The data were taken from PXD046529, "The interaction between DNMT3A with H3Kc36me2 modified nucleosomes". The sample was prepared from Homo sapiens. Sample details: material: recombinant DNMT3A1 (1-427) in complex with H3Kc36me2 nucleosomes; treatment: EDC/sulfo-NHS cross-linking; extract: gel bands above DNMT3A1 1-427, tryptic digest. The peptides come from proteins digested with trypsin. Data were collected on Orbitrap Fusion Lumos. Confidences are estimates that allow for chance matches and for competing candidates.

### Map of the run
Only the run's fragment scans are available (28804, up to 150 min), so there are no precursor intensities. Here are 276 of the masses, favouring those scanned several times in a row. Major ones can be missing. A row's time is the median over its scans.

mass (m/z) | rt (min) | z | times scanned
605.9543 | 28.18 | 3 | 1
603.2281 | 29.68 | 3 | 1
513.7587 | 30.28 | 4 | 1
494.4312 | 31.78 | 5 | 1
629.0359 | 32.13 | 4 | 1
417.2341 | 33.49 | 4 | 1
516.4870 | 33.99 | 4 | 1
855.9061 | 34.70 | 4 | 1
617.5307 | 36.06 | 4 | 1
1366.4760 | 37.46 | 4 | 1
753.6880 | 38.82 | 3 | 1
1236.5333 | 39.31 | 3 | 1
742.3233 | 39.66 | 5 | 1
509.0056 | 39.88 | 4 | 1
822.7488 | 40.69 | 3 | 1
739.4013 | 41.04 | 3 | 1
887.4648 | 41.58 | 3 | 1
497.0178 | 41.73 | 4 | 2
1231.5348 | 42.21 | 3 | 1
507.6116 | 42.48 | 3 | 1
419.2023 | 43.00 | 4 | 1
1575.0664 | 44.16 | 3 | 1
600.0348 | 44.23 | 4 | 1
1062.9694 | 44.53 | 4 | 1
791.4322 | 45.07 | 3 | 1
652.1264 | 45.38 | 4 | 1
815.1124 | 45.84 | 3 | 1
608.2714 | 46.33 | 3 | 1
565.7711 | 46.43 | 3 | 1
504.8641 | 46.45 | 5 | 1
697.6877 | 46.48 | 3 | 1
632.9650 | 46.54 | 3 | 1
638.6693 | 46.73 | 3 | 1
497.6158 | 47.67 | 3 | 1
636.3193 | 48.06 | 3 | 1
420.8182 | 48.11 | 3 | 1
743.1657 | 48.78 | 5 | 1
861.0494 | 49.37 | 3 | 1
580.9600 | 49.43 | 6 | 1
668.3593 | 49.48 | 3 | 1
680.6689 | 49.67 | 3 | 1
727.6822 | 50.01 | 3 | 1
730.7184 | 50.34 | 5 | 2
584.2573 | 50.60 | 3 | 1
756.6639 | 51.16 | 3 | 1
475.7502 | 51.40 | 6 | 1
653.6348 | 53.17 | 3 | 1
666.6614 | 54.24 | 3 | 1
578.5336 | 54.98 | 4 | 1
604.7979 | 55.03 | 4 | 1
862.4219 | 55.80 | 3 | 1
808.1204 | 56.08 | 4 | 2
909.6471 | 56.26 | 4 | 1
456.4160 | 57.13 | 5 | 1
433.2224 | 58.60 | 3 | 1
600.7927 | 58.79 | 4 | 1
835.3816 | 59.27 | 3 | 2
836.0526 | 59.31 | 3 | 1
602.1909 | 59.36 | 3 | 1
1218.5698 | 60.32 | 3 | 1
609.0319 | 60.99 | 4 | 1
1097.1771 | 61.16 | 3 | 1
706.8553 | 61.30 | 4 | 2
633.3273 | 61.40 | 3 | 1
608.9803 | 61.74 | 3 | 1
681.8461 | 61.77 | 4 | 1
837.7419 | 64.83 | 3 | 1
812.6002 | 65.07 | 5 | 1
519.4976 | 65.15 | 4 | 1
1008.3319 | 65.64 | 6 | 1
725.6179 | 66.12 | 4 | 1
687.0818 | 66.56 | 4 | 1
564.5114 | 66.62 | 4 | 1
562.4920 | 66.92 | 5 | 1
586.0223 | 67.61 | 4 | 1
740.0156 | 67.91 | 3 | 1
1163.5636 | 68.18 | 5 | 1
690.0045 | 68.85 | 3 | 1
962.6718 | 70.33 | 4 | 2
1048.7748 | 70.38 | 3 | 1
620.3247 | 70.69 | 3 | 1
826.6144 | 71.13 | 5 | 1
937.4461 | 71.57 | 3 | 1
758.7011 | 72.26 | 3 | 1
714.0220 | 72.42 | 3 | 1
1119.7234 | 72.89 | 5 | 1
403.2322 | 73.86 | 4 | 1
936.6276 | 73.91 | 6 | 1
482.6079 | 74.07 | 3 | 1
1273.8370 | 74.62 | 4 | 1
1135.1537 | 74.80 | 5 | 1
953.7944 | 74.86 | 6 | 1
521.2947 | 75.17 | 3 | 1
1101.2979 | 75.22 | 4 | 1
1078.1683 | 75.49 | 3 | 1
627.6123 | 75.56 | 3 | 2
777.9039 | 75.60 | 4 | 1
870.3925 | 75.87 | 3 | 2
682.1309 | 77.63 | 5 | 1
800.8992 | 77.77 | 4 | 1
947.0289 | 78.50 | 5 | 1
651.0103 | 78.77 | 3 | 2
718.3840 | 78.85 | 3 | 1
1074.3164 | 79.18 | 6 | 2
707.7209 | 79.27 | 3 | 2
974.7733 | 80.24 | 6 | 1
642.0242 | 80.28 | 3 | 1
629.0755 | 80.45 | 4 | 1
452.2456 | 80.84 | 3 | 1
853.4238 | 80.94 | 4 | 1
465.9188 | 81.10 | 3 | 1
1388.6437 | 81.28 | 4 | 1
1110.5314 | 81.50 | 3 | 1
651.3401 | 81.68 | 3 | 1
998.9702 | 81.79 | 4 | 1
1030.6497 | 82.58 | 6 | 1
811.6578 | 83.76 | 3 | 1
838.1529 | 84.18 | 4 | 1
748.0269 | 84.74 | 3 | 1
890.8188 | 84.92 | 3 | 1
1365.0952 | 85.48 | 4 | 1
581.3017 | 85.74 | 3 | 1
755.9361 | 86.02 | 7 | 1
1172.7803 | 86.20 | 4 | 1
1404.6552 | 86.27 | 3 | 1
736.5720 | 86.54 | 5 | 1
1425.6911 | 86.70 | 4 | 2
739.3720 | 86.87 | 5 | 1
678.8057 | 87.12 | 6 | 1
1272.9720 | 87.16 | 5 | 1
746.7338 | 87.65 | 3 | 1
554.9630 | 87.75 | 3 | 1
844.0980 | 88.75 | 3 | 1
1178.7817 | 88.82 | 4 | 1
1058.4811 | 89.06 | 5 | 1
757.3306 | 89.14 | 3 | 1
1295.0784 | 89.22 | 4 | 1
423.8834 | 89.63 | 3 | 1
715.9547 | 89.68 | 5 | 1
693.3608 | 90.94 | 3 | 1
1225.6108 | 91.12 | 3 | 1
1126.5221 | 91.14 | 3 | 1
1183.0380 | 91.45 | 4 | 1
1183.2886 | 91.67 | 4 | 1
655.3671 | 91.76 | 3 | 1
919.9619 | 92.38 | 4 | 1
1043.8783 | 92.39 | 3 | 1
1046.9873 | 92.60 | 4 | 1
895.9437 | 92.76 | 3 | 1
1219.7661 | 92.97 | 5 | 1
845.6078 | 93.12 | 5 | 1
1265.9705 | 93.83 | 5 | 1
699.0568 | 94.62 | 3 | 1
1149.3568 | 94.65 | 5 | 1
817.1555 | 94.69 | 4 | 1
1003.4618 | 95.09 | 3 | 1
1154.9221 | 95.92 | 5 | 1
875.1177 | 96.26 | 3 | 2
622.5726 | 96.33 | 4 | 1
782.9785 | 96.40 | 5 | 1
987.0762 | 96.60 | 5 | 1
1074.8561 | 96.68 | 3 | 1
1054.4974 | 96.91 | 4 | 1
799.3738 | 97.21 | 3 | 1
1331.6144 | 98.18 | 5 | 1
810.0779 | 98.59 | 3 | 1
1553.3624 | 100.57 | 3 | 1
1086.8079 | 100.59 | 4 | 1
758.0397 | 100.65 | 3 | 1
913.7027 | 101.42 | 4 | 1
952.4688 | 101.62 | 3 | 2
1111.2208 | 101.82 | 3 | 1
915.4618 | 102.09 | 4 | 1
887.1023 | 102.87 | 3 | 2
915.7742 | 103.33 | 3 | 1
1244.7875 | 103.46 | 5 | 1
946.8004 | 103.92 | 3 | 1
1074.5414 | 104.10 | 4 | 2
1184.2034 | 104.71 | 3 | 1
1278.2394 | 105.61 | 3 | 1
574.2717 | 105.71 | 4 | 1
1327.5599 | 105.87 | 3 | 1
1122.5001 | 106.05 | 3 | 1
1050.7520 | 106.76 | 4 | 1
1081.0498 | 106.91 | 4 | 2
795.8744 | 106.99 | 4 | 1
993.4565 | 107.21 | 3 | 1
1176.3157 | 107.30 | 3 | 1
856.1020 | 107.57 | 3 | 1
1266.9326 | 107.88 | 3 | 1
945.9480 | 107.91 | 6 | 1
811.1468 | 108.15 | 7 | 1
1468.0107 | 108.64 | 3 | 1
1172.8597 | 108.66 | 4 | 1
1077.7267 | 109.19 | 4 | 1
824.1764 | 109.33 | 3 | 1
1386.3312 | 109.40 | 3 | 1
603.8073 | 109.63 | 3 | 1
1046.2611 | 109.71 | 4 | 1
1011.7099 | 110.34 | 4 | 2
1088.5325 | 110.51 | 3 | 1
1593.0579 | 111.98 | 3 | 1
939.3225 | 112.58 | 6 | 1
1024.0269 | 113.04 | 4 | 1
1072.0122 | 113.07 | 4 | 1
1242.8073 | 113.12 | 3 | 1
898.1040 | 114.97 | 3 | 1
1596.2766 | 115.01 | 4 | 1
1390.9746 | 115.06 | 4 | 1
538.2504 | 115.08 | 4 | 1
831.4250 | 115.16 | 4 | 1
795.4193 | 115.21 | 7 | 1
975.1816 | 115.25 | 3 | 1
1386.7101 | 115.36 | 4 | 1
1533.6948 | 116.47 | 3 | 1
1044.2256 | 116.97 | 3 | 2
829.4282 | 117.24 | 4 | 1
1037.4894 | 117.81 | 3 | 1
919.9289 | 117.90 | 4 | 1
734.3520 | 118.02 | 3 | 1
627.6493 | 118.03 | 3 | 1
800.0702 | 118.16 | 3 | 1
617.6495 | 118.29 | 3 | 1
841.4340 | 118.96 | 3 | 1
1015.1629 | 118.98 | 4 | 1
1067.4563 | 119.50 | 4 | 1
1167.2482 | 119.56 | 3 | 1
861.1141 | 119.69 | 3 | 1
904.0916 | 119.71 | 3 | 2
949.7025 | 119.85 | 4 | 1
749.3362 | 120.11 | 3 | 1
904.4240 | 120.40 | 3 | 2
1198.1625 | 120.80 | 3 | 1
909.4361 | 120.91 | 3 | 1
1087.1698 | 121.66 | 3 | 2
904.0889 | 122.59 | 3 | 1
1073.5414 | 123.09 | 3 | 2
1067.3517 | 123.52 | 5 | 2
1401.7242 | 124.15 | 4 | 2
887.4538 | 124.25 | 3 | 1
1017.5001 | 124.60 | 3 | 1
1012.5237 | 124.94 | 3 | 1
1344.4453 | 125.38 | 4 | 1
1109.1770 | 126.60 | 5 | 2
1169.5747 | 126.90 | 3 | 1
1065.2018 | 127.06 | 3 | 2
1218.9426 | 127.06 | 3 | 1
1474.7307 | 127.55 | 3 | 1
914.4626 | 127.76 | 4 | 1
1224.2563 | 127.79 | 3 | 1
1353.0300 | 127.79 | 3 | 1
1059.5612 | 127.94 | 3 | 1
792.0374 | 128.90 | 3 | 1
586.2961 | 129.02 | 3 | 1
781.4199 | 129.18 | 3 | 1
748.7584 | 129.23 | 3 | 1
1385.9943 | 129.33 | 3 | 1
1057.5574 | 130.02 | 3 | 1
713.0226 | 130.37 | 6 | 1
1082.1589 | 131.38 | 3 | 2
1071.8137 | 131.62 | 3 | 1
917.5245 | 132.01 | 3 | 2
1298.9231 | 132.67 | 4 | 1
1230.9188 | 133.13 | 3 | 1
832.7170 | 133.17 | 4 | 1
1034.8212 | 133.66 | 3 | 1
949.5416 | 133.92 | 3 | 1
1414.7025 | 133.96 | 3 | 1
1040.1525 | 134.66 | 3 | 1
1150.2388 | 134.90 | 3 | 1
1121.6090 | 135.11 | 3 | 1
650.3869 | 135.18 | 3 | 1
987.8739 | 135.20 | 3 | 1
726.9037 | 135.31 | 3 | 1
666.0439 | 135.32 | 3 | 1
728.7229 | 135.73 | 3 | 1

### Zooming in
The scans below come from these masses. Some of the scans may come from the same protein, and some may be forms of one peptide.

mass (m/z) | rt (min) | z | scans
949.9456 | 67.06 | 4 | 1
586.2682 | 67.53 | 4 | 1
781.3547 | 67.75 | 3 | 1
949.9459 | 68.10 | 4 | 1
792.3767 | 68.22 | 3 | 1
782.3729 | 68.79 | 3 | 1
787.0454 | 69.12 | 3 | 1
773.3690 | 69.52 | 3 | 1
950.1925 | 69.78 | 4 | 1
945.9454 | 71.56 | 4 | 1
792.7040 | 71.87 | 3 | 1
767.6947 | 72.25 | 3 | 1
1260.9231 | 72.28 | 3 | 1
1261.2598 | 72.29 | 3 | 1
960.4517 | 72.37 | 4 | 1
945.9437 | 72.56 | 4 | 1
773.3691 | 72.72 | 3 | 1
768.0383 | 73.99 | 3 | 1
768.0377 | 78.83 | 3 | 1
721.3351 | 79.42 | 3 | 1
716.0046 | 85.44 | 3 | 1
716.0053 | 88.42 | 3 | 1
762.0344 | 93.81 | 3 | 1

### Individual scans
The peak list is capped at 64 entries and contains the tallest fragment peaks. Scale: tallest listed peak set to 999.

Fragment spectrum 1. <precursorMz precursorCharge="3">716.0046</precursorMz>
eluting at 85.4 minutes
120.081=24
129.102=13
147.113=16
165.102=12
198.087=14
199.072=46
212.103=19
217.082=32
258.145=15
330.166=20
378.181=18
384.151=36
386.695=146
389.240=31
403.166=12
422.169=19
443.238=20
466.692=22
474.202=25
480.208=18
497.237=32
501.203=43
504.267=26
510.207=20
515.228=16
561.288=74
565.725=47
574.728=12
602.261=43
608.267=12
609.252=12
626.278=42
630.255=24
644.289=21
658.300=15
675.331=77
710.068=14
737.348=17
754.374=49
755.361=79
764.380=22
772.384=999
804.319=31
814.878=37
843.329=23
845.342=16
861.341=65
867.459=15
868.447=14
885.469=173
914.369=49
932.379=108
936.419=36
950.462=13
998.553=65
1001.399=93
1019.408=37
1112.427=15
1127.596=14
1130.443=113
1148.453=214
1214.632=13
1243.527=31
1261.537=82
Annotated peaks:
147.113: y1
389.240: y3
504.267: y4
561.288: y5
675.331: y6
772.384: y7
386.695: y7^2
885.469: y8
443.238: y8^2
998.553: y9
1127.596: y10
1214.632: y11
403.166: b4
474.202: b5
602.261: b6
804.319: b8
861.341: b9
932.379: b10
1019.408: b11
1148.453: b12
1261.537: b13
129.102: y1-H2O
258.145: y2-H2O
658.300: y6-NH3
754.374: y7-H2O
755.361: y7-NH3
378.181: y7-NH3^2
867.459: y8-H2O
868.447: y8-NH3
843.329: b9-H2O
914.369: b10-H2O
1001.399: b11-H2O
1130.443: b12-H2O
1243.527: b13-H2O
199.072: internal-SE-H2O
212.103: internal-PN
217.082: internal-SE
330.166: internal-SEL
384.151: internal-PNGD
497.237: internal-PNGDL
515.228: internal-PSMAQ
626.278: internal-PNGDLE
630.255: internal-PSMAQD
Possible peptides:
1) SPSMAQDSGASELLPNGDLEK, 98%
Protein: DNA (cytosine-5)-methyltransferase 3A (DNMT3A, Q9Y6K1)

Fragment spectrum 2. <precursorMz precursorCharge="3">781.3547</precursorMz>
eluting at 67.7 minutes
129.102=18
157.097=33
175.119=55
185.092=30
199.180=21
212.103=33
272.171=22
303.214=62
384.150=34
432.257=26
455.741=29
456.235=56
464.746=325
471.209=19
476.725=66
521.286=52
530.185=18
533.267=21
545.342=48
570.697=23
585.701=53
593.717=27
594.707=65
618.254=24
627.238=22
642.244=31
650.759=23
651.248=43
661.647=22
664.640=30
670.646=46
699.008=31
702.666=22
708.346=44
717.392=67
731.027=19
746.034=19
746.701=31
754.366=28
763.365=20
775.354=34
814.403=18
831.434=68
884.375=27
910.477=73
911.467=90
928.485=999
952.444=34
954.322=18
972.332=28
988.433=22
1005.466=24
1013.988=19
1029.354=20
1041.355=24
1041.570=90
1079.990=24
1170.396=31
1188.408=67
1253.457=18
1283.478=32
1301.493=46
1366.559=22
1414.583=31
Annotated peaks:
175.119: y1
303.214: y2
432.257: y3
545.342: y4
717.392: y6
831.434: y7
928.485: y8
464.746: y8^2
1041.570: y9
521.286: y9^2
185.092: b2
618.254: b6
972.332: b10
1188.408: b12
1301.493: b13
1414.583: b14
814.403: y7-NH3
910.477: y8-H2O
911.467: y8-NH3
455.741: y8-H2O^2
456.235: y8-NH3^2
954.322: b10-H2O
1041.355: b11-H2O
1170.396: b12-H2O
1283.478: b13-H2O
157.097: a2
775.354: p-H2O^3
212.103: internal-PN
384.150: internal-PNGD
Possible peptides:
1) SPSM[Oxidation]AQDSGASELLPNGDLEKR plus an aluminium ion in place of three protons (+23.958 Da), site not determined, 90%
Protein: DNA (cytosine-5)-methyltransferase 3A (DNMT3A, Q9Y6K1)

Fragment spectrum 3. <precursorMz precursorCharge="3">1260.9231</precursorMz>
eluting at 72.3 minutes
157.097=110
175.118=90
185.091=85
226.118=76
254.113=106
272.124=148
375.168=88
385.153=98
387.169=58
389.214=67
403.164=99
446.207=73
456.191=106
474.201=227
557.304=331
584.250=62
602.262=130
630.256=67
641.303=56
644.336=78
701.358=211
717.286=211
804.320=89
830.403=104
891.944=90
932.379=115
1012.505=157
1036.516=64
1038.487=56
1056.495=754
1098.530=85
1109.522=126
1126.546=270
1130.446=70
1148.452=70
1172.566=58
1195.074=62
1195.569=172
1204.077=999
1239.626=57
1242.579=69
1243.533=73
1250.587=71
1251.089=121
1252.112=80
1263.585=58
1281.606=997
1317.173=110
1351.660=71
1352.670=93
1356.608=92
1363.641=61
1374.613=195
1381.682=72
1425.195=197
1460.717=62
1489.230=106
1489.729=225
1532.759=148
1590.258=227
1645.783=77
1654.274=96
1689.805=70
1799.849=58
Relative to scan 1, the neutral mass is about 1634.76 Da heavier. The peaks in common include scan 1's b4, b5, b6, b8, b10 and b12. Shifted by that mass, divided by the ion's charge: that scan's y7^2 to 1204.077 (y23^2 here).
Annotated peaks:
389.214: y4
557.304: y6
644.336: y7
701.358: y8
830.403: y9
1056.495: y11
1281.606: y13
641.303: y13^2
1012.505: y19^2
1098.530: y21^2
1204.077: y23^2
1317.173: y25^2
1381.682: y26^2
1425.195: y27^2
1460.717: y28^2
1489.230: y29^2
1590.258: y31^2
1654.274: y32^2
1689.805: y33^2
185.091: b2
272.124: b3
403.164: b4
474.201: b5
602.262: b6
717.286: b7
804.320: b8
932.379: b10
1148.452: b12
1374.613: b14
1250.587: b24^2
1038.487: y11-H2O
1263.585: y13-H2O
1195.074: y23-H2O^2
1195.569: y23-NH3^2
1252.112: y24-NH3^2
1645.783: y32-NH3^2
254.113: b3-H2O
385.153: b4-H2O
456.191: b5-H2O
584.250: b6-H2O
1130.446: b12-H2O
1243.533: b13-H2O
1356.608: b14-H2O
157.097: a2
375.168: a4
446.207: a5
226.118: internal-PQ
387.169: internal-PSMA
630.256: internal-PSMAQD
1251.089: b24^2 13C
1489.729: y29^2 13C
Possible peptides:
1) SPSMAQDSGASELLPNGDLEKRSEPQPEEGSPAGGQK, 99%
Protein: DNA (cytosine-5)-methyltransferase 3A (DNMT3A, Q9Y6K1)

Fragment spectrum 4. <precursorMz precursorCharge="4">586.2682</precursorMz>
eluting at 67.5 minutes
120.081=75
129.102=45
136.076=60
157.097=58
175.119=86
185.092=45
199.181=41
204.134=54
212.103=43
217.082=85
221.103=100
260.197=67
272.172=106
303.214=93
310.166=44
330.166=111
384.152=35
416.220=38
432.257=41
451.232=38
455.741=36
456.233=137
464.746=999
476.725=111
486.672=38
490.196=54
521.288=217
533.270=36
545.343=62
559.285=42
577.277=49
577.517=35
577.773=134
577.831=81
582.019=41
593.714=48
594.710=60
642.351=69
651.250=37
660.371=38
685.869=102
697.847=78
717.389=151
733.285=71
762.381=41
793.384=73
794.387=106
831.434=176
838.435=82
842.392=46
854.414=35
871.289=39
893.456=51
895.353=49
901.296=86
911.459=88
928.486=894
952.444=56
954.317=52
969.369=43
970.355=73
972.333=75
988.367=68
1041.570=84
Same neutral mass as scan 2, at another charge and at about the same time. The peaks in common include scan 2's y3, y4, y6, y7, y8, y8^2, y9 and y9^2.
Annotated peaks:
175.119: y1
303.214: y2
432.257: y3
545.343: y4
660.371: y5
717.389: y6
831.434: y7
416.220: y7^2
928.486: y8
464.746: y8^2
310.166: y8^3
1041.570: y9
521.288: y9^2
577.831: y10^2
642.351: y11^2
685.869: y12^2
185.092: b2
490.196: b5
901.296: b9
972.333: b10
911.459: y8-NH3
455.741: y8-H2O^2
456.233: y8-NH3^2
954.317: b10-H2O
157.097: a2
212.103: internal-PN
217.082: internal-SE
330.166: internal-SEL
384.152: internal-PNGD
Possible peptides:
1) SPSM[Oxidation]AQDSGASELLPNGDLEKR, carrying an aluminium ion in place of three protons (+23.958 Da) at an undetermined site, 90%
Protein: DNA (cytosine-5)-methyltransferase 3A (DNMT3A, Q9Y6K1)

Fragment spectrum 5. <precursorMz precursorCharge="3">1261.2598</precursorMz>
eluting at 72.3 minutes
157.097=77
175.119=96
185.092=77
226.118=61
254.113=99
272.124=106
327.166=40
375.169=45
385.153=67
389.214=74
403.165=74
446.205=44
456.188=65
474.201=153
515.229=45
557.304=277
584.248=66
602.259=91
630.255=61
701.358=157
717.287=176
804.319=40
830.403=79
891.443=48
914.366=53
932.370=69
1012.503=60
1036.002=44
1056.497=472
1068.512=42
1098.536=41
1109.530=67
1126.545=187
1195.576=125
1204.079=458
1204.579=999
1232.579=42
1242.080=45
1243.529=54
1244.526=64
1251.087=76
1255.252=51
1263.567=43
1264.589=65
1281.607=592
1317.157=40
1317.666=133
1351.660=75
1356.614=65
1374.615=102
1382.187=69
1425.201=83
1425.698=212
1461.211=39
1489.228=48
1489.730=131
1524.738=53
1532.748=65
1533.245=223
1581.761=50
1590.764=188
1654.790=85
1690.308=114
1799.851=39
Relative to scan 3, the neutral mass is about 1.01 Da heavier. Recurring here: scan 3's y4, y6, y8, y9, y11, y13, y19^2 and y21^2. Moved by the same mass, divided by the ion's charge: that scan's b24^2 to 1251.087, y23^2 to 1204.579, y25^2 to 1317.666, y26^2 to 1382.187, y27^2 to 1425.698.
Annotated peaks:
389.214: y4
557.304: y6
701.358: y8
830.403: y9
1056.497: y11
1281.607: y13
891.443: y17^2
1012.503: y19^2
1098.536: y21^2
1204.579: y23^2
1317.666: y25^2
1382.187: y26^2
1425.698: y27^2
1461.211: y28^2
1489.730: y29^2
1533.245: y30^2
1590.764: y31^2
1654.790: y32^2
1690.308: y33^2
185.092: b2
272.124: b3
403.165: b4
474.201: b5
602.259: b6
717.287: b7
804.319: b8
932.370: b10
1374.615: b14
1251.087: b24^2
1264.589: y13-NH3
1195.576: y23-H2O^2
1524.738: y30-NH3^2
1581.761: y31-H2O^2
254.113: b3-H2O
385.153: b4-H2O
456.188: b5-H2O
584.248: b6-H2O
914.366: b10-H2O
1243.529: b13-H2O
1244.526: b13-NH3
1356.614: b14-H2O
1242.080: b24-H2O^2
157.097: a2
375.169: a4
446.205: a5
1255.252: p-H2O^3
226.118: internal-PQ
515.229: internal-PSMAQ
630.255: internal-PSMAQD
Possible peptides:
1) SPSMAQDSGASELLPN[Deamidated]GDLEKRSEPQPEEGSPAGGQK, 95%
Protein: DNA (cytosine-5)-methyltransferase 3A (DNMT3A, Q9Y6K1)

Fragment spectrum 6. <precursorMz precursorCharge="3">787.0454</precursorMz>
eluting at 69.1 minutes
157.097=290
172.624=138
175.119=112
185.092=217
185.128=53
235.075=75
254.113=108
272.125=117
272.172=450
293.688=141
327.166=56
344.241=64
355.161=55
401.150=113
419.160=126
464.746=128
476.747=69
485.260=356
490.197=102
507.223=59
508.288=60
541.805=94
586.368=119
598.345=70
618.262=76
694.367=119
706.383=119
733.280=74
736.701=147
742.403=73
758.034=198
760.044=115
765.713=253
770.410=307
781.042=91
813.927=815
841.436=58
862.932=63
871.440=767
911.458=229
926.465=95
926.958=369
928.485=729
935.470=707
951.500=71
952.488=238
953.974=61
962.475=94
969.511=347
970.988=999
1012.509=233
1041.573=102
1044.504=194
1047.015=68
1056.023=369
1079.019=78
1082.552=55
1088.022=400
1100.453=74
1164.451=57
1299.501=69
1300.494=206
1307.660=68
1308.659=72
Annotated peaks:
175.119: y1
928.485: y8
464.746: y8^2
1041.573: y9
1044.504: y19^2
1088.022: y20^2
758.034: y21^3
185.092: b2
272.125: b3
911.458: y8-NH3
1079.019: y20-H2O^2
254.113: b3-H2O
157.097: a2
781.042: p-H2O^3
Possible peptides:
1) SPSMAQD[Carbamidomethyl]SGASELLPNGDLEKR, 15%
2) SPSMAQDSGASE[Carbamidomethyl]LLPNGDLEKR, 15%
3) SPSM[Carbamidomethyl]AQDSGASELLPNGDLEKR, 5%
Same sequence; the site is what is uncertain.
Protein: DNA (cytosine-5)-methyltransferase 3A (DNMT3A, Q9Y6K1), if the peptide is right

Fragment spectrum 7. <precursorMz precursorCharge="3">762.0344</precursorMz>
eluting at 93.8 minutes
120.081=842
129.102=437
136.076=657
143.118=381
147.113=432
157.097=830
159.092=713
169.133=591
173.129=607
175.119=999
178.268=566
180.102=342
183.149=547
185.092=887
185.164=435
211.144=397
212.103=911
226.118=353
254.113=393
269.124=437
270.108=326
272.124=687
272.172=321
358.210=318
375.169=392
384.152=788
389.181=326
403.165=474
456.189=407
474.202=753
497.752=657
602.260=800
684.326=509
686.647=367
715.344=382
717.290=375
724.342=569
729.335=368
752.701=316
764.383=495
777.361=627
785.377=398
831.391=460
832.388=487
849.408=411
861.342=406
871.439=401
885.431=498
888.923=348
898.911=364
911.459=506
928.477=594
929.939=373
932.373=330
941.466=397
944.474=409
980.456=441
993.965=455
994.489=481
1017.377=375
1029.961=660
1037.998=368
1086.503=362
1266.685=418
Annotated peaks:
175.119: y1
928.477: y8
941.466: y18^2
185.092: b2
272.124: b3
403.165: b4
474.202: b5
602.260: b6
717.290: b7
861.342: b9
932.373: b10
911.459: y8-NH3
254.113: b3-H2O
456.189: b5-H2O
157.097: a2
375.169: a4
269.124: internal-PNG
270.108: internal-ASE[Dehydrated]
384.152: internal-PNGD
Possible peptides:
1) SPSMAQDSGASE[Dehydrated]LLPNGDLEKR, 20%
2) SPSMAQDSGAS[Dehydrated]ELLPNGDLEKR, 15%
Same sequence; the site is what is uncertain.
Protein: DNA (cytosine-5)-methyltransferase 3A (DNMT3A, Q9Y6K1), if the peptide is right

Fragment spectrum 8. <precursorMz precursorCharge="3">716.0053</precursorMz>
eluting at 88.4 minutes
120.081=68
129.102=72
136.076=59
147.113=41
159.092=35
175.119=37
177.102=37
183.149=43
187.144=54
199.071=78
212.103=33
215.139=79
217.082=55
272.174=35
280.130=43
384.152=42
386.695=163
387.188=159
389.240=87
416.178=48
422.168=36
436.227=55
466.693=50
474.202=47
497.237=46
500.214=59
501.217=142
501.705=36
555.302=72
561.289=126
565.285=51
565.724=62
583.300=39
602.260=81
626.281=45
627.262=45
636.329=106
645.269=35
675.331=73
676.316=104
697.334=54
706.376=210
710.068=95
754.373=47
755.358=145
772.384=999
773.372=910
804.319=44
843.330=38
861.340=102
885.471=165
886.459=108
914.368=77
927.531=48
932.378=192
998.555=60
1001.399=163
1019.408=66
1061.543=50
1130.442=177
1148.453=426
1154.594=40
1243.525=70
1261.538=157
Same precursor as scan 1, but 3 min later. Recurring here: scan 1's y1, y3, y5, y6, y7, y7^2, y8 and y9.
Annotated peaks:
147.113: y1
389.240: y3
561.289: y5
675.331: y6
772.384: y7
386.695: y7^2
885.471: y8
998.555: y9
474.202: b5
602.260: b6
804.319: b8
861.340: b9
932.378: b10
1019.408: b11
1148.453: b12
1261.538: b13
129.102: y1-H2O
754.373: y7-H2O
755.358: y7-NH3
843.330: b9-H2O
914.368: b10-H2O
1001.399: b11-H2O
1130.442: b12-H2O
1243.525: b13-H2O
199.071: internal-SE-H2O
212.103: internal-PN
217.082: internal-SE
384.152: internal-PNGD
497.237: internal-PNGDL
626.281: internal-PNGDLE
Possible peptides:
1) SPSMAQDSGASELLPNGDLEK, 98%
Protein: DNA (cytosine-5)-methyltransferase 3A (DNMT3A, Q9Y6K1)

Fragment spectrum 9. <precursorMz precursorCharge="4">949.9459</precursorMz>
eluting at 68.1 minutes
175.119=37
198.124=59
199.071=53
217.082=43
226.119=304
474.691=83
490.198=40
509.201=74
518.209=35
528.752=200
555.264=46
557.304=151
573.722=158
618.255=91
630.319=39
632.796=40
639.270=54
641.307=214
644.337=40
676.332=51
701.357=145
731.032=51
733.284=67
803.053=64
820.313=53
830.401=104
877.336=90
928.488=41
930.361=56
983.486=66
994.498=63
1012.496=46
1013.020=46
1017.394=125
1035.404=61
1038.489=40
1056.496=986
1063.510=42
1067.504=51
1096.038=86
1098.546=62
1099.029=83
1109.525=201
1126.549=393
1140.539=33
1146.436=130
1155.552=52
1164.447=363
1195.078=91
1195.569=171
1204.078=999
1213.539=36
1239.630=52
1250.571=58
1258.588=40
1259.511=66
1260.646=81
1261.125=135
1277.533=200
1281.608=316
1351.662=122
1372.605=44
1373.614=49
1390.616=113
Relative to scan 3, the neutral mass is about 16.01 Da heavier. Shared peaks include scan 3's y6, y7, y8, y9, y11, y13, y13^2 and y23^2. Moved by the same mass: that scan's b5 to 490.198, b6 to 618.255, b7 to 733.284, b8 to 820.313, b12 to 1164.447.
Annotated peaks:
557.304: y6
644.337: y7
701.357: y8
830.401: y9
1056.496: y11
528.752: y11^2
1281.608: y13
641.307: y13^2
1155.552: y22^2
1204.078: y23^2
803.053: y23^3
490.198: b5
618.255: b6
733.284: b7
820.313: b8
877.336: b9
1035.404: b11
1164.447: b12
1277.533: b13
1390.616: b14
1258.588: b24^2
1038.489: y11-H2O
632.796: y13-NH3^2
1195.078: y23-H2O^2
1195.569: y23-NH3^2
930.361: b10-H2O
1017.394: b11-H2O
1146.436: b12-H2O
1213.539: b13-CH4SO
1259.511: b13-H2O
1372.605: b14-H2O
198.124: internal-PQ-CO
199.071: internal-SE-H2O
217.082: internal-SE
226.119: internal-PQ
1373.614: b14-H2O 13C
Possible peptides:
1) SPSM[Oxidation]AQDSGASELLPNGDLEKRSEPQPEEGSPAGGQK, 90%
2) PSSM[Oxidation]AQDSGASELLPNGDLEKRSEPQPEEGSPAGGQK, 10%
Two adjacent residues could be the other way round.
Protein: DNA (cytosine-5)-methyltransferase 3A (DNMT3A, Q9Y6K1)

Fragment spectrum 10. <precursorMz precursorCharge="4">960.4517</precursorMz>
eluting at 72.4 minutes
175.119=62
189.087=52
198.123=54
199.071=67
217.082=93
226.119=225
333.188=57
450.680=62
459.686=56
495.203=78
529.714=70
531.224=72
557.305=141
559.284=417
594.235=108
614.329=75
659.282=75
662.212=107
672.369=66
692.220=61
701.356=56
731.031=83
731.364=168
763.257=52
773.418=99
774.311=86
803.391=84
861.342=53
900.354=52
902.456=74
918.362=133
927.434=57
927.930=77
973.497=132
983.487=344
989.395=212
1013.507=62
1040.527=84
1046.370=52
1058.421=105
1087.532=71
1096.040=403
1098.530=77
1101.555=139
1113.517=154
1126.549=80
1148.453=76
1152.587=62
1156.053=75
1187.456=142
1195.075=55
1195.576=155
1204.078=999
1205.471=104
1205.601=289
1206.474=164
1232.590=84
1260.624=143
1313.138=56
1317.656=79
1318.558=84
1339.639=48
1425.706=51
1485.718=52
Annotated peaks:
557.305: y6
701.356: y8
1098.530: y21^2
1204.078: y23^2
1260.624: y24^2
1195.075: y23-H2O^2
1195.576: y23-NH3^2
226.119: internal-PAG
531.224: internal-PSM[Oxidation]AQ
Possible peptides:
1) [Acetyl]-SPSM[Oxidation]AQDSGASELLPNGDLEKRSEPQPEEGSPAGGQK, 30%
Protein: DNA (cytosine-5)-methyltransferase 3A (DNMT3A, Q9Y6K1), if the peptide is right

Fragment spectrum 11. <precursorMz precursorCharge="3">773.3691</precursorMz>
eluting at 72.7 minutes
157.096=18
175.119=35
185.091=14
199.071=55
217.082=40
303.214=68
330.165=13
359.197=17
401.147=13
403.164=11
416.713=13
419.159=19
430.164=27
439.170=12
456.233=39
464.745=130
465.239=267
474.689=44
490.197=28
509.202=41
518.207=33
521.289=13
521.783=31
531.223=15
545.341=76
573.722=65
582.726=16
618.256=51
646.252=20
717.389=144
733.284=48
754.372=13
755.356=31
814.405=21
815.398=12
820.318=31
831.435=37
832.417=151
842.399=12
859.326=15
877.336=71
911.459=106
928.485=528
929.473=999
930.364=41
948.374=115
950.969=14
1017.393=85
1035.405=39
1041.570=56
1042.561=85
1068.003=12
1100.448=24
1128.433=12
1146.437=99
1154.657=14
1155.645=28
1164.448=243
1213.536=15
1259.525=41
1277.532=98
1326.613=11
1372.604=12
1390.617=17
Against scan 2, the neutral mass is about 23.96 Da lighter. Shared peaks include that scan's y2, y4, y6, y7, y8, y8^2, y9 and y9^2. Shifted by that mass: that scan's b10 to 948.374, b12 to 1164.448, b13 to 1277.532, b14 to 1390.617.
Annotated peaks:
175.119: y1
303.214: y2
545.341: y4
717.389: y6
359.197: y6^2
831.435: y7
928.485: y8
464.745: y8^2
1041.570: y9
521.289: y9^2
1154.657: y10
185.091: b2
419.159: b4
490.197: b5
618.256: b6
733.284: b7
820.318: b8
877.336: b9
948.374: b10
1035.405: b11
1164.448: b12
1277.532: b13
1390.617: b14
814.405: y7-NH3
911.459: y8-NH3
456.233: y8-NH3^2
401.147: b4-H2O
859.326: b9-H2O
930.364: b10-H2O
1017.393: b11-H2O
1100.448: b12-CH4SO
1146.437: b12-H2O
1213.536: b13-CH4SO
1259.525: b13-H2O
1326.613: b14-CH4SO
1372.604: b14-H2O
157.096: a2
199.071: internal-SE-H2O
217.082: internal-SE
330.165: internal-SEL
403.164: internal-PSM[Oxidation]A
531.223: internal-PSM[Oxidation]AQ
646.252: internal-PSM[Oxidation]AQD
Possible peptides:
1) SPSM[Oxidation]AQDSGASELLPNGDLEKR, 55%
2) PSSM[Oxidation]AQDSGASELLPNGDLEKR, 40%
Two adjacent residues could be the other way round.
Protein: DNA (cytosine-5)-methyltransferase 3A (DNMT3A, Q9Y6K1), if the peptide is right

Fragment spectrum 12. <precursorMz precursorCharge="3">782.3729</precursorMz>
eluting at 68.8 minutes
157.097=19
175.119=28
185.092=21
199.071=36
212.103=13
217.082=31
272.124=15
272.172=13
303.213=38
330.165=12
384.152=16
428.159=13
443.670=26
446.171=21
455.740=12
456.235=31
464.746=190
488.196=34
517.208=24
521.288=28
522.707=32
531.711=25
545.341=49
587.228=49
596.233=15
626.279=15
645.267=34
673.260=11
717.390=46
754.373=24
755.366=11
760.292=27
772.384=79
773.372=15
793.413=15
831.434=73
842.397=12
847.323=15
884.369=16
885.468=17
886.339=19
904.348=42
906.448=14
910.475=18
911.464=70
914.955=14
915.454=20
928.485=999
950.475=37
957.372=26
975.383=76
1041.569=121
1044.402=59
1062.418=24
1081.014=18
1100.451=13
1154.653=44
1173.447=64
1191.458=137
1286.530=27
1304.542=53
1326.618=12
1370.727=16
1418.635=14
Annotated peaks: -
Possible peptides: not identified

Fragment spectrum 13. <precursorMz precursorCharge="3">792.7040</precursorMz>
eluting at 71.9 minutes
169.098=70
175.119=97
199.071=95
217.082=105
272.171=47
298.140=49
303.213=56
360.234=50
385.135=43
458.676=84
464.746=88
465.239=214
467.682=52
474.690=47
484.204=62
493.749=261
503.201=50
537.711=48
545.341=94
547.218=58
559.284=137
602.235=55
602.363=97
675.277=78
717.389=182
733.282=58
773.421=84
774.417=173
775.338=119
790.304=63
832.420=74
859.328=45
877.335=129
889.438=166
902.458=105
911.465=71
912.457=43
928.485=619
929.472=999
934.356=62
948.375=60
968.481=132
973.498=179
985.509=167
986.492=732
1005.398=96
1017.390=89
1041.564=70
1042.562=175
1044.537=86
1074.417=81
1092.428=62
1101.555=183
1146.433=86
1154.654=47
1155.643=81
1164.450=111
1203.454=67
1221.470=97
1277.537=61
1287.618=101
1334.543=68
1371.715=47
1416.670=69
Annotated peaks: -
Possible peptides: unknown

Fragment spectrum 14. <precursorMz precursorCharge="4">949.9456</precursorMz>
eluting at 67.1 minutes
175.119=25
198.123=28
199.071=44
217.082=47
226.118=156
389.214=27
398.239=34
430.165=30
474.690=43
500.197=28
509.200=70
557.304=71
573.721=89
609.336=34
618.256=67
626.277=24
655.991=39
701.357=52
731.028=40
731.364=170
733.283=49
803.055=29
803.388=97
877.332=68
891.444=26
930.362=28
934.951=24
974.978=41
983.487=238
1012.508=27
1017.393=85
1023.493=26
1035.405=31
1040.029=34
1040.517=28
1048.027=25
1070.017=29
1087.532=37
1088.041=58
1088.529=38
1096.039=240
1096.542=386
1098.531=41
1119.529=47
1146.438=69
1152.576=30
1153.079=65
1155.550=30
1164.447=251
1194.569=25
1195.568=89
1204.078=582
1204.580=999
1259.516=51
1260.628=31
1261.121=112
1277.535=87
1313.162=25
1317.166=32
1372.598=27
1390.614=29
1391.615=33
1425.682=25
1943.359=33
The same precursor as scan 9. Recurring here: that scan's b12, b13, b14, y6, y8, y22^2, y23^2 and y23^3.
Annotated peaks:
389.214: y4
557.304: y6
701.357: y8
891.444: y17^2
1012.508: y19^2
1070.017: y20^2
1098.531: y21^2
1155.550: y22^2
1204.078: y23^2
803.055: y23^3
1260.628: y24^2
1317.166: y25^2
618.256: b6
733.283: b7
877.332: b9
1035.405: b11
1164.447: b12
1277.535: b13
1390.614: b14
1195.568: y23-NH3^2
930.362: b10-H2O
1017.393: b11-H2O
1146.438: b12-H2O
1259.516: b13-H2O
1372.598: b14-H2O
226.118: internal-PAG
500.197: internal-PEEGS
626.277: internal-PNGDLE
1204.580: y23^2 13C
1391.615: b14 13C
Possible peptides:
1) SPSM[Oxidation]AQDSGASELLPNGDLEKRSEPQPEEGSPAGGQK, 90%
Protein: DNA (cytosine-5)-methyltransferase 3A (DNMT3A, Q9Y6K1)

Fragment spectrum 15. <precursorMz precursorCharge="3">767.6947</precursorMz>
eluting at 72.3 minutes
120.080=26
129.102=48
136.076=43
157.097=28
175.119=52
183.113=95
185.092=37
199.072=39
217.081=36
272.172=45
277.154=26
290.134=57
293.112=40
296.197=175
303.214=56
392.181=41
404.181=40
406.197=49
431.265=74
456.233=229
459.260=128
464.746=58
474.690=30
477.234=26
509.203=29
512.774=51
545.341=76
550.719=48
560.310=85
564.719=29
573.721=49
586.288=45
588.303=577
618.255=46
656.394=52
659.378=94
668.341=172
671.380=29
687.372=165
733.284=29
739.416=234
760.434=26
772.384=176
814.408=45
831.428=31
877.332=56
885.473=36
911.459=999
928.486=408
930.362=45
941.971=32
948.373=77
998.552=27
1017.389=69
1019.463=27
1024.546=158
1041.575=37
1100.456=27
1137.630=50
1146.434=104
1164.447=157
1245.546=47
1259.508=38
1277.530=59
Annotated peaks: -
Possible peptides: unidentified

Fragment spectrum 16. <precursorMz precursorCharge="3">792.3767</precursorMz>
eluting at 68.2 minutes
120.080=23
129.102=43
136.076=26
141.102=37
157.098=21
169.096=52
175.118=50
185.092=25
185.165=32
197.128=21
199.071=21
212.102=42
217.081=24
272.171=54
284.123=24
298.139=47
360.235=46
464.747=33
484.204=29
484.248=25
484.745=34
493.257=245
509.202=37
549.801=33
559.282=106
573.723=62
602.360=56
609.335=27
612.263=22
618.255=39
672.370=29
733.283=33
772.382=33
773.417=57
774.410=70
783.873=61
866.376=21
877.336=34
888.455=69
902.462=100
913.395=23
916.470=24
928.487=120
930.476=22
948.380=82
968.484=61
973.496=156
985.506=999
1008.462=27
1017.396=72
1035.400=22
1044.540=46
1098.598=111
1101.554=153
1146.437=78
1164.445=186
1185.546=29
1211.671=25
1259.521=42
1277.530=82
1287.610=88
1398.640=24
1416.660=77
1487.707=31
Relative to scan 2, the neutral mass is about 33.07 Da heavier. The peaks in common include that scan's b2, b6 and y1.
Annotated peaks:
175.118: y1
360.235: y2
602.360: y4
774.410: y6
888.455: y7
985.506: y8
493.257: y8^2
1098.598: y9
549.801: y9^2
1211.671: y10
185.092: b2
618.255: b6
733.283: b7
877.336: b9
948.380: b10
1035.400: b11
1164.445: b12
1277.530: b13
968.484: y8-NH3
484.248: y8-H2O^2
484.745: y8-NH3^2
1017.396: b11-H2O
1146.437: b12-H2O
1259.521: b13-H2O
157.098: a2
199.071: internal-SE-H2O
212.102: internal-PN
217.081: internal-SE
Possible peptides:
1) SPSM[Oxidation]AQDSGASELLPNGDLEK[Carbamidomethyl]R, 85%
Protein: DNA (cytosine-5)-methyltransferase 3A (DNMT3A, Q9Y6K1)

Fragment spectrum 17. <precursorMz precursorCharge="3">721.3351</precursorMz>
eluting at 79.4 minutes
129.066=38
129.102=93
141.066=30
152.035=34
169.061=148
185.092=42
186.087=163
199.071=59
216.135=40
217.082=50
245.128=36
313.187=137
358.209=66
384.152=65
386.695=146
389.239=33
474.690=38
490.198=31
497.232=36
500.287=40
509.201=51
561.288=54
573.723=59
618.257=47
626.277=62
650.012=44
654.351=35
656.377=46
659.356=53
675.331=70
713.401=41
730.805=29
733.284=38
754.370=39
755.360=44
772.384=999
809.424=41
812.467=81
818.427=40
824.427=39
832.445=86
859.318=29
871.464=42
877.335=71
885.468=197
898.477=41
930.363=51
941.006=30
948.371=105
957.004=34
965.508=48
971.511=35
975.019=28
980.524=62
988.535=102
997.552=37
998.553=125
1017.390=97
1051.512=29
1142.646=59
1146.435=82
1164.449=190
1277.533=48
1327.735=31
Compared with scan 8, the neutral mass is about 15.99 Da heavier. Shared peaks include scan 8's y3, y5, y6, y7, y7^2, y8 and y9. Moved by the same mass: that scan's b5 to 490.198, b6 to 618.257, b9 to 877.335, b10 to 948.371, b12 to 1164.449.
Annotated peaks:
389.239: y3
561.288: y5
675.331: y6
772.384: y7
386.695: y7^2
885.468: y8
998.553: y9
185.092: b2
490.198: b5
618.257: b6
733.284: b7
877.335: b9
948.371: b10
1164.449: b12
1277.533: b13
129.102: y1-H2O
754.370: y7-H2O
755.360: y7-NH3
859.318: b9-H2O
930.363: b10-H2O
1017.390: b11-H2O
1146.435: b12-H2O
129.066: internal-GA
199.071: internal-SE-H2O
217.082: internal-SE
384.152: internal-PNGD
497.232: internal-PNGDL
626.277: internal-PNGDLE
Possible peptides:
1) SPSM[Oxidation]AQDSGASELLPNGDLEK, 99%
Protein: DNA (cytosine-5)-methyltransferase 3A (DNMT3A, Q9Y6K1)

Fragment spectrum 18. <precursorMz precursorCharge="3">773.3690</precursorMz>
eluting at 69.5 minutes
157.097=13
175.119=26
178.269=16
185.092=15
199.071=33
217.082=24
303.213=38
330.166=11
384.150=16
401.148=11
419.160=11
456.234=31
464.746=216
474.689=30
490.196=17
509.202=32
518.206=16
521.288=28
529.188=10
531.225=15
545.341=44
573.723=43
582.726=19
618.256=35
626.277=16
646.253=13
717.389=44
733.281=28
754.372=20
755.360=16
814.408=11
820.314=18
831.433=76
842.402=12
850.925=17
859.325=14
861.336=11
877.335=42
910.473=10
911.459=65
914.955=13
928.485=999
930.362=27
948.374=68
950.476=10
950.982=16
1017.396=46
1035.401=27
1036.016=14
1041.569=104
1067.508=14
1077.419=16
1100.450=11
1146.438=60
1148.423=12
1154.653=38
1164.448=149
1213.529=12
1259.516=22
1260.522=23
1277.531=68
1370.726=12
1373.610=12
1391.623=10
Against scan 16, the neutral mass is about 57.02 Da lighter. Recurring here: that scan's b6, b7, b9, b10, b11, b12, b13 and y1. Shifted by that mass: that scan's y2 to 303.213, y4 to 545.341, y6 to 717.389, y7 to 831.433, y8 to 928.485.
Annotated peaks:
175.119: y1
303.213: y2
545.341: y4
717.389: y6
831.433: y7
928.485: y8
464.746: y8^2
1041.569: y9
521.288: y9^2
1154.653: y10
1370.726: y12
850.925: y16^2
914.955: y17^2
950.476: y18^2
1067.508: y20^2
185.092: b2
419.160: b4
490.196: b5
618.256: b6
733.281: b7
820.314: b8
877.335: b9
948.374: b10
1035.401: b11
1164.448: b12
1277.531: b13
814.408: y7-NH3
910.473: y8-H2O
911.459: y8-NH3
456.234: y8-NH3^2
401.148: b4-H2O
859.325: b9-H2O
930.362: b10-H2O
1017.396: b11-H2O
1100.450: b12-CH4SO
1146.438: b12-H2O
1213.529: b13-CH4SO
1259.516: b13-H2O
157.097: a2
199.071: internal-SE-H2O
217.082: internal-SE
330.166: internal-SEL
384.150: internal-PNGD
531.225: internal-PSM[Oxidation]AQ
626.277: internal-PNGDLE
646.253: internal-PSM[Oxidation]AQD
950.982: y18^2 13C
1260.522: b13-H2O 13C
Possible peptides:
1) SPSM[Oxidation]AQDSGASELLPNGDLEKR, 90%
2) PSSM[Oxidation]AQDSGASELLPNGDLEKR, 5%
Two adjacent residues could be the other way round.
Protein: DNA (cytosine-5)-methyltransferase 3A (DNMT3A, Q9Y6K1)

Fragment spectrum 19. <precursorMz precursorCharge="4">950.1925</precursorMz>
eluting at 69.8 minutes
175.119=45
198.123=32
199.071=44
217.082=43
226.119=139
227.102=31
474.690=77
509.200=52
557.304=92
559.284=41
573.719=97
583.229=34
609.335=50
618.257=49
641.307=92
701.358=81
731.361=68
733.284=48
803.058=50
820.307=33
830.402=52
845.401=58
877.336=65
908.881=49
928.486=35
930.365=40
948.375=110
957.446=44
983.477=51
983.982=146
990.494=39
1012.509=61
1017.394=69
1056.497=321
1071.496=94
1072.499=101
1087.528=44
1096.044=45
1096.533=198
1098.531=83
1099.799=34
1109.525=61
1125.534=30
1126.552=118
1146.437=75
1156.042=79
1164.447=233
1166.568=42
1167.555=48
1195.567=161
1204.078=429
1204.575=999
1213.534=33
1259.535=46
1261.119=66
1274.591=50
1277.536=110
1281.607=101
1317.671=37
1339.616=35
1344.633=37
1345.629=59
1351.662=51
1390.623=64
Relative to scan 9, the neutral mass is about 0.99 Da heavier. Recurring here: scan 9's b13, b14, y6, y8, y9, y11, y13 and y13^2. Shifted by that mass, divided by the ion's charge: scan 9's y22^2 to 1156.042, y23^2 to 1204.575.
Annotated peaks:
557.304: y6
701.358: y8
830.402: y9
1056.497: y11
1281.607: y13
641.307: y13^2
1012.509: y19^2
1098.531: y21^2
1156.042: y22^2
1204.575: y23^2
1261.119: y24^2
618.257: b6
733.284: b7
820.307: b8
877.336: b9
948.375: b10
1164.447: b12
1277.536: b13
1390.623: b14
1195.567: y23-H2O^2
930.365: b10-H2O
1017.394: b11-H2O
1146.437: b12-H2O
1213.534: b13-CH4SO
1259.535: b13-H2O
198.123: internal-PQ-CO
199.071: internal-SE-H2O
217.082: internal-SE
226.119: internal-PQ
227.102: internal-EP
Possible peptides:
1) SPSM[Oxidation]AQDSGASELLPN[Deamidated]GDLEKRSEPQPEEGSPAGGQK, 85%
Protein: DNA (cytosine-5)-methyltransferase 3A (DNMT3A, Q9Y6K1)

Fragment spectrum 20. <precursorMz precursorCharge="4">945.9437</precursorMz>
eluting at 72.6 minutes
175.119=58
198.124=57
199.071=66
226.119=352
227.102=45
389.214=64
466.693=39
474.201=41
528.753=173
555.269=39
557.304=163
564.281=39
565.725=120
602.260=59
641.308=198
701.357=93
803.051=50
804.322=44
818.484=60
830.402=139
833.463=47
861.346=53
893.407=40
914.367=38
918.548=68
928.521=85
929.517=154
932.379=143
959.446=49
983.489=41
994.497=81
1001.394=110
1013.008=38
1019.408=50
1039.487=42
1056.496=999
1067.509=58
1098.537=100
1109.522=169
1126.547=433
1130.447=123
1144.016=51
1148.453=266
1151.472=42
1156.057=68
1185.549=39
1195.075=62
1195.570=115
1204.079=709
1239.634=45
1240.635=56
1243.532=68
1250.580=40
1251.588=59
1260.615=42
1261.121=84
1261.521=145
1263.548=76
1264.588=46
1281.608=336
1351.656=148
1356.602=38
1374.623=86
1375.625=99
Same neutral mass as scan 3, at another charge and at about the same time. The peaks in common include scan 3's y6, y8, y9, y11, y13, y13^2, y21^2 and y23^2.
Annotated peaks:
389.214: y4
557.304: y6
701.357: y8
830.402: y9
959.446: y10
1056.496: y11
528.753: y11^2
1281.608: y13
641.308: y13^2
1098.537: y21^2
1204.079: y23^2
803.051: y23^3
1260.615: y24^2
474.201: b5
602.260: b6
804.322: b8
861.346: b9
932.379: b10
1019.408: b11
1148.453: b12
1261.521: b13
1374.623: b14
1250.580: b24^2
1264.588: y13-NH3
1195.075: y23-H2O^2
1195.570: y23-NH3^2
914.367: b10-H2O
1001.394: b11-H2O
1130.447: b12-H2O
1243.532: b13-H2O
1356.602: b14-H2O
198.124: internal-PQ-CO
226.119: internal-PQ
227.102: internal-EP
1261.121: y24^2 13C
1375.625: b14 13C
Possible peptides:
1) SPSMAQDSGASELLPNGDLEKRSEPQPEEGSPAGGQK, 90%
Protein: DNA (cytosine-5)-methyltransferase 3A (DNMT3A, Q9Y6K1)

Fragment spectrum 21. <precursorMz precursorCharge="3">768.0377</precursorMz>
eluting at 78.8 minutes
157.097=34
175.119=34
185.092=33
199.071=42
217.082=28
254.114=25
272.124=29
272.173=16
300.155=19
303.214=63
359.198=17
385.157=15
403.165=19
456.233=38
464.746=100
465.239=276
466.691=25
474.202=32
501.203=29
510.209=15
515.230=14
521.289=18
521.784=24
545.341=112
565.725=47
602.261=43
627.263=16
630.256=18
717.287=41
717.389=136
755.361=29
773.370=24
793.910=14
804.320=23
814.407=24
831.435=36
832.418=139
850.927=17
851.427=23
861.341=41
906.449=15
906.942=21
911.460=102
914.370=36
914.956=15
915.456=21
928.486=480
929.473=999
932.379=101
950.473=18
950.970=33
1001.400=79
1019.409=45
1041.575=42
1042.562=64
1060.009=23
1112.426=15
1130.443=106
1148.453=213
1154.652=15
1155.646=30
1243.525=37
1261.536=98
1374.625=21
Compared with scan 18, the neutral mass is about 15.99 Da lighter. The peaks in common include that scan's y8, y8^2, y9, y9^2, y10, y16^2, y17^2 and y18^2. Shifted by that mass: that scan's b4 to 403.165, b5 to 474.202, b6 to 602.261, b7 to 717.287, b8 to 804.320.
Annotated peaks:
175.119: y1
303.214: y2
545.341: y4
717.389: y6
359.198: y6^2
831.435: y7
928.486: y8
464.746: y8^2
1041.575: y9
521.289: y9^2
1154.652: y10
850.927: y16^2
914.956: y17^2
950.473: y18^2
185.092: b2
272.124: b3
403.165: b4
474.202: b5
602.261: b6
717.287: b7
804.320: b8
861.341: b9
932.379: b10
1019.409: b11
1148.453: b12
1261.536: b13
1374.625: b14
814.407: y7-NH3
911.460: y8-NH3
456.233: y8-NH3^2
906.449: y17-NH3^2
254.114: b3-H2O
385.157: b4-H2O
914.370: b10-H2O
1001.400: b11-H2O
1130.443: b12-H2O
1243.525: b13-H2O
157.097: a2
199.071: internal-SE-H2O
217.082: internal-SE
515.230: internal-PSMAQ
630.256: internal-PSMAQD
851.427: y16^2 13C
915.456: y17^2 13C
950.970: y18^2 13C
Possible peptides:
1) SPSMAQDSGASELLPNGDLEKR, 85%
2) PSSMAQDSGASELLPNGDLEKR, 15%
Two adjacent residues could be the other way round.
Protein: DNA (cytosine-5)-methyltransferase 3A (DNMT3A, Q9Y6K1)

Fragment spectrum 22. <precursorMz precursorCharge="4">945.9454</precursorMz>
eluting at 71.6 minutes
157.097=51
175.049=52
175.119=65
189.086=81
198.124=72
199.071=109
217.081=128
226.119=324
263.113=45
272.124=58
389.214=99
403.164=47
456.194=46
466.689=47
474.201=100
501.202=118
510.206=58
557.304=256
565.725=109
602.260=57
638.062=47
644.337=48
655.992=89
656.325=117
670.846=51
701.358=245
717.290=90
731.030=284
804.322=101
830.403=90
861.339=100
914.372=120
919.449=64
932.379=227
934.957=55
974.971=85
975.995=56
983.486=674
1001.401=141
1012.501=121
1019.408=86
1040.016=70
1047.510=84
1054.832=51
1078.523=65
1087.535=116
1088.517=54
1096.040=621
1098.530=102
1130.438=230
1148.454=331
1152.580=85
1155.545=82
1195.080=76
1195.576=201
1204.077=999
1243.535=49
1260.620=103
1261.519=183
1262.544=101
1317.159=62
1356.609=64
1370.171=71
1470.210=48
The same neutral mass as scan 3, in a different charge state. Recurring here: scan 3's y6, y7, y8, y9, y19^2, y21^2, y23^2 and y25^2.
Annotated peaks:
389.214: y4
557.304: y6
644.337: y7
701.358: y8
830.403: y9
1012.501: y19^2
1098.530: y21^2
1155.545: y22^2
1204.077: y23^2
1260.620: y24^2
1317.159: y25^2
272.124: b3
403.164: b4
474.201: b5
602.260: b6
717.290: b7
804.322: b8
861.339: b9
932.379: b10
1019.408: b11
1148.454: b12
1195.080: y23-H2O^2
456.194: b5-H2O
914.372: b10-H2O
1001.401: b11-H2O
1130.438: b12-H2O
1243.535: b13-H2O
1356.609: b14-H2O
157.097: a2
189.086: internal-SE-CO
198.124: internal-PQ-CO
199.071: internal-SE-H2O
217.081: internal-SE
226.119: internal-PQ
1195.576: y23-H2O^2 13C
Possible peptides:
1) SPSMAQDSGASELLPNGDLEKRSEPQPEEGSPAGGQK, 90%
2) PSSMAQDSGASELLPNGDLEKRSEPQPEEGSPAGGQK, 5%
Two adjacent residues could be the other way round.
Protein: DNA (cytosine-5)-methyltransferase 3A (DNMT3A, Q9Y6K1)

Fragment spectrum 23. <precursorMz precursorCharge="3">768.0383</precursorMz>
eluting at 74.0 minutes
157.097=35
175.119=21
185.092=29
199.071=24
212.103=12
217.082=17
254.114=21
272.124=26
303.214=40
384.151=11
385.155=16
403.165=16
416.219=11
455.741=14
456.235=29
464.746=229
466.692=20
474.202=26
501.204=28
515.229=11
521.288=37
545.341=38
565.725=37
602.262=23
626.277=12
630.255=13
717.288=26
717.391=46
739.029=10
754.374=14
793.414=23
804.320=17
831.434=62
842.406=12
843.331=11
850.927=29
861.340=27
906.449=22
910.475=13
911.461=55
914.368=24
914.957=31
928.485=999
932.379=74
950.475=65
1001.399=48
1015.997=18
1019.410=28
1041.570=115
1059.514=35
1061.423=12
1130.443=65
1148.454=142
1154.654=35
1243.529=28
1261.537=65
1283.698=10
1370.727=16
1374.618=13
The same precursor as scan 21, but 5 min earlier. The peaks in common include that scan's y8, y8^2, y9, y9^2, y10, y16^2, y17^2 and y18^2.
Annotated peaks:
175.119: y1
303.214: y2
545.341: y4
717.391: y6
831.434: y7
416.219: y7^2
928.485: y8
464.746: y8^2
1041.570: y9
521.288: y9^2
1154.654: y10
1283.698: y11
1370.727: y12
793.414: y15^2
850.927: y16^2
914.957: y17^2
950.475: y18^2
1015.997: y19^2
1059.514: y20^2
739.029: y21^3
185.092: b2
272.124: b3
403.165: b4
474.202: b5
602.262: b6
717.288: b7
804.320: b8
861.340: b9
932.379: b10
1019.410: b11
1148.454: b12
1261.537: b13
1374.618: b14
910.475: y8-H2O
911.461: y8-NH3
455.741: y8-H2O^2
456.235: y8-NH3^2
842.406: y16-NH3^2
906.449: y17-NH3^2
254.114: b3-H2O
385.155: b4-H2O
843.331: b9-H2O
914.368: b10-H2O
1001.399: b11-H2O
1130.443: b12-H2O
1243.529: b13-H2O
157.097: a2
199.071: internal-SE-H2O
212.103: internal-PN
217.082: internal-SE
384.151: internal-PNGD
515.229: internal-PSMAQ
626.277: internal-PNGDLE
630.255: internal-PSMAQD
Possible peptides:
1) SPSMAQDSGASELLPNGDLEKR, 95%
Protein: DNA (cytosine-5)-methyltransferase 3A (DNMT3A, Q9Y6K1)

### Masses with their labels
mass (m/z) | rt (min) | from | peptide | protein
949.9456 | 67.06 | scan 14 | SPSM[Oxidation]AQDSGASELLPNGDLEKRSEPQPEEGSPAGGQK | DNMT3A
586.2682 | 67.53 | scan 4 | SPSM[Oxidation]AQDSGASELLPNGDLEKR + an aluminium ion in place of three protons (+23.958 Da) (site open) | DNMT3A
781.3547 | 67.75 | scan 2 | SPSM[Oxidation]AQDSGASELLPNGDLEKR and an aluminium ion in place of three protons (+23.958 Da), position not fixed by the fragments | DNMT3A
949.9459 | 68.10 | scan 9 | SPSM[Oxidation]AQDSGASELLPNGDLEKRSEPQPEEGSPAGGQK | DNMT3A
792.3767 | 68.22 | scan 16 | SPSM[Oxidation]AQDSGASELLPNGDLEK[Carbamidomethyl]R | DNMT3A
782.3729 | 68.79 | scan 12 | unknown | -
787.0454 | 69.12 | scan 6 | SPSMAQD[Carbamidomethyl]SGASELLPNGDLEKR (only a guess) | DNMT3A, if the peptide is right
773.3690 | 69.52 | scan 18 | SPSM[Oxidation]AQDSGASELLPNGDLEKR | DNMT3A
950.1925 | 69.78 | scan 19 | SPSM[Oxidation]AQDSGASELLPN[Deamidated]GDLEKRSEPQPEEGSPAGGQK | DNMT3A
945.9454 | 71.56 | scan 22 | SPSMAQDSGASELLPNGDLEKRSEPQPEEGSPAGGQK | DNMT3A
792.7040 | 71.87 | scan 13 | unknown | -
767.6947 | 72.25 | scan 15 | unknown | -
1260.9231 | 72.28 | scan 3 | SPSMAQDSGASELLPNGDLEKRSEPQPEEGSPAGGQK | DNMT3A
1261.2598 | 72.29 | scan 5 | SPSMAQDSGASELLPN[Deamidated]GDLEKRSEPQPEEGSPAGGQK | DNMT3A
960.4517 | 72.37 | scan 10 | [Acetyl]-SPSM[Oxidation]AQDSGASELLPNGDLEKRSEPQPEEGSPAGGQK (only a guess) | DNMT3A, if the peptide is right
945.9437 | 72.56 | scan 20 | SPSMAQDSGASELLPNGDLEKRSEPQPEEGSPAGGQK | DNMT3A
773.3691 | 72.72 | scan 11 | SPSM[Oxidation]AQDSGASELLPNGDLEKR (uncertain) | DNMT3A, if the peptide is right
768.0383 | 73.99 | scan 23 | SPSMAQDSGASELLPNGDLEKR | DNMT3A
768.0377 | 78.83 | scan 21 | SPSMAQDSGASELLPNGDLEKR | DNMT3A
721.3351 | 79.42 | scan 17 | SPSM[Oxidation]AQDSGASELLPNGDLEK | DNMT3A
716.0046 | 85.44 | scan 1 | SPSMAQDSGASELLPNGDLEK | DNMT3A
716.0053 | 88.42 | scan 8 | SPSMAQDSGASELLPNGDLEK | DNMT3A
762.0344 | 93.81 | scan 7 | SPSMAQDSGASE[Dehydrated]LLPNGDLEKR (only a guess) | DNMT3A, if the peptide is right

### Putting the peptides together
- Scans 1, 2, 3, 4, 5, 8, 9, 14, 16, 17, 18, 19, 20, 21, 22 and 23: 3 peptides of DNA (cytosine-5)-methyltransferase 3A (DNMT3A, Q9Y6K1). These scans cover residues 75-111 of its 912 residues. Scans 6, 7, 10 and 11 may belong here too.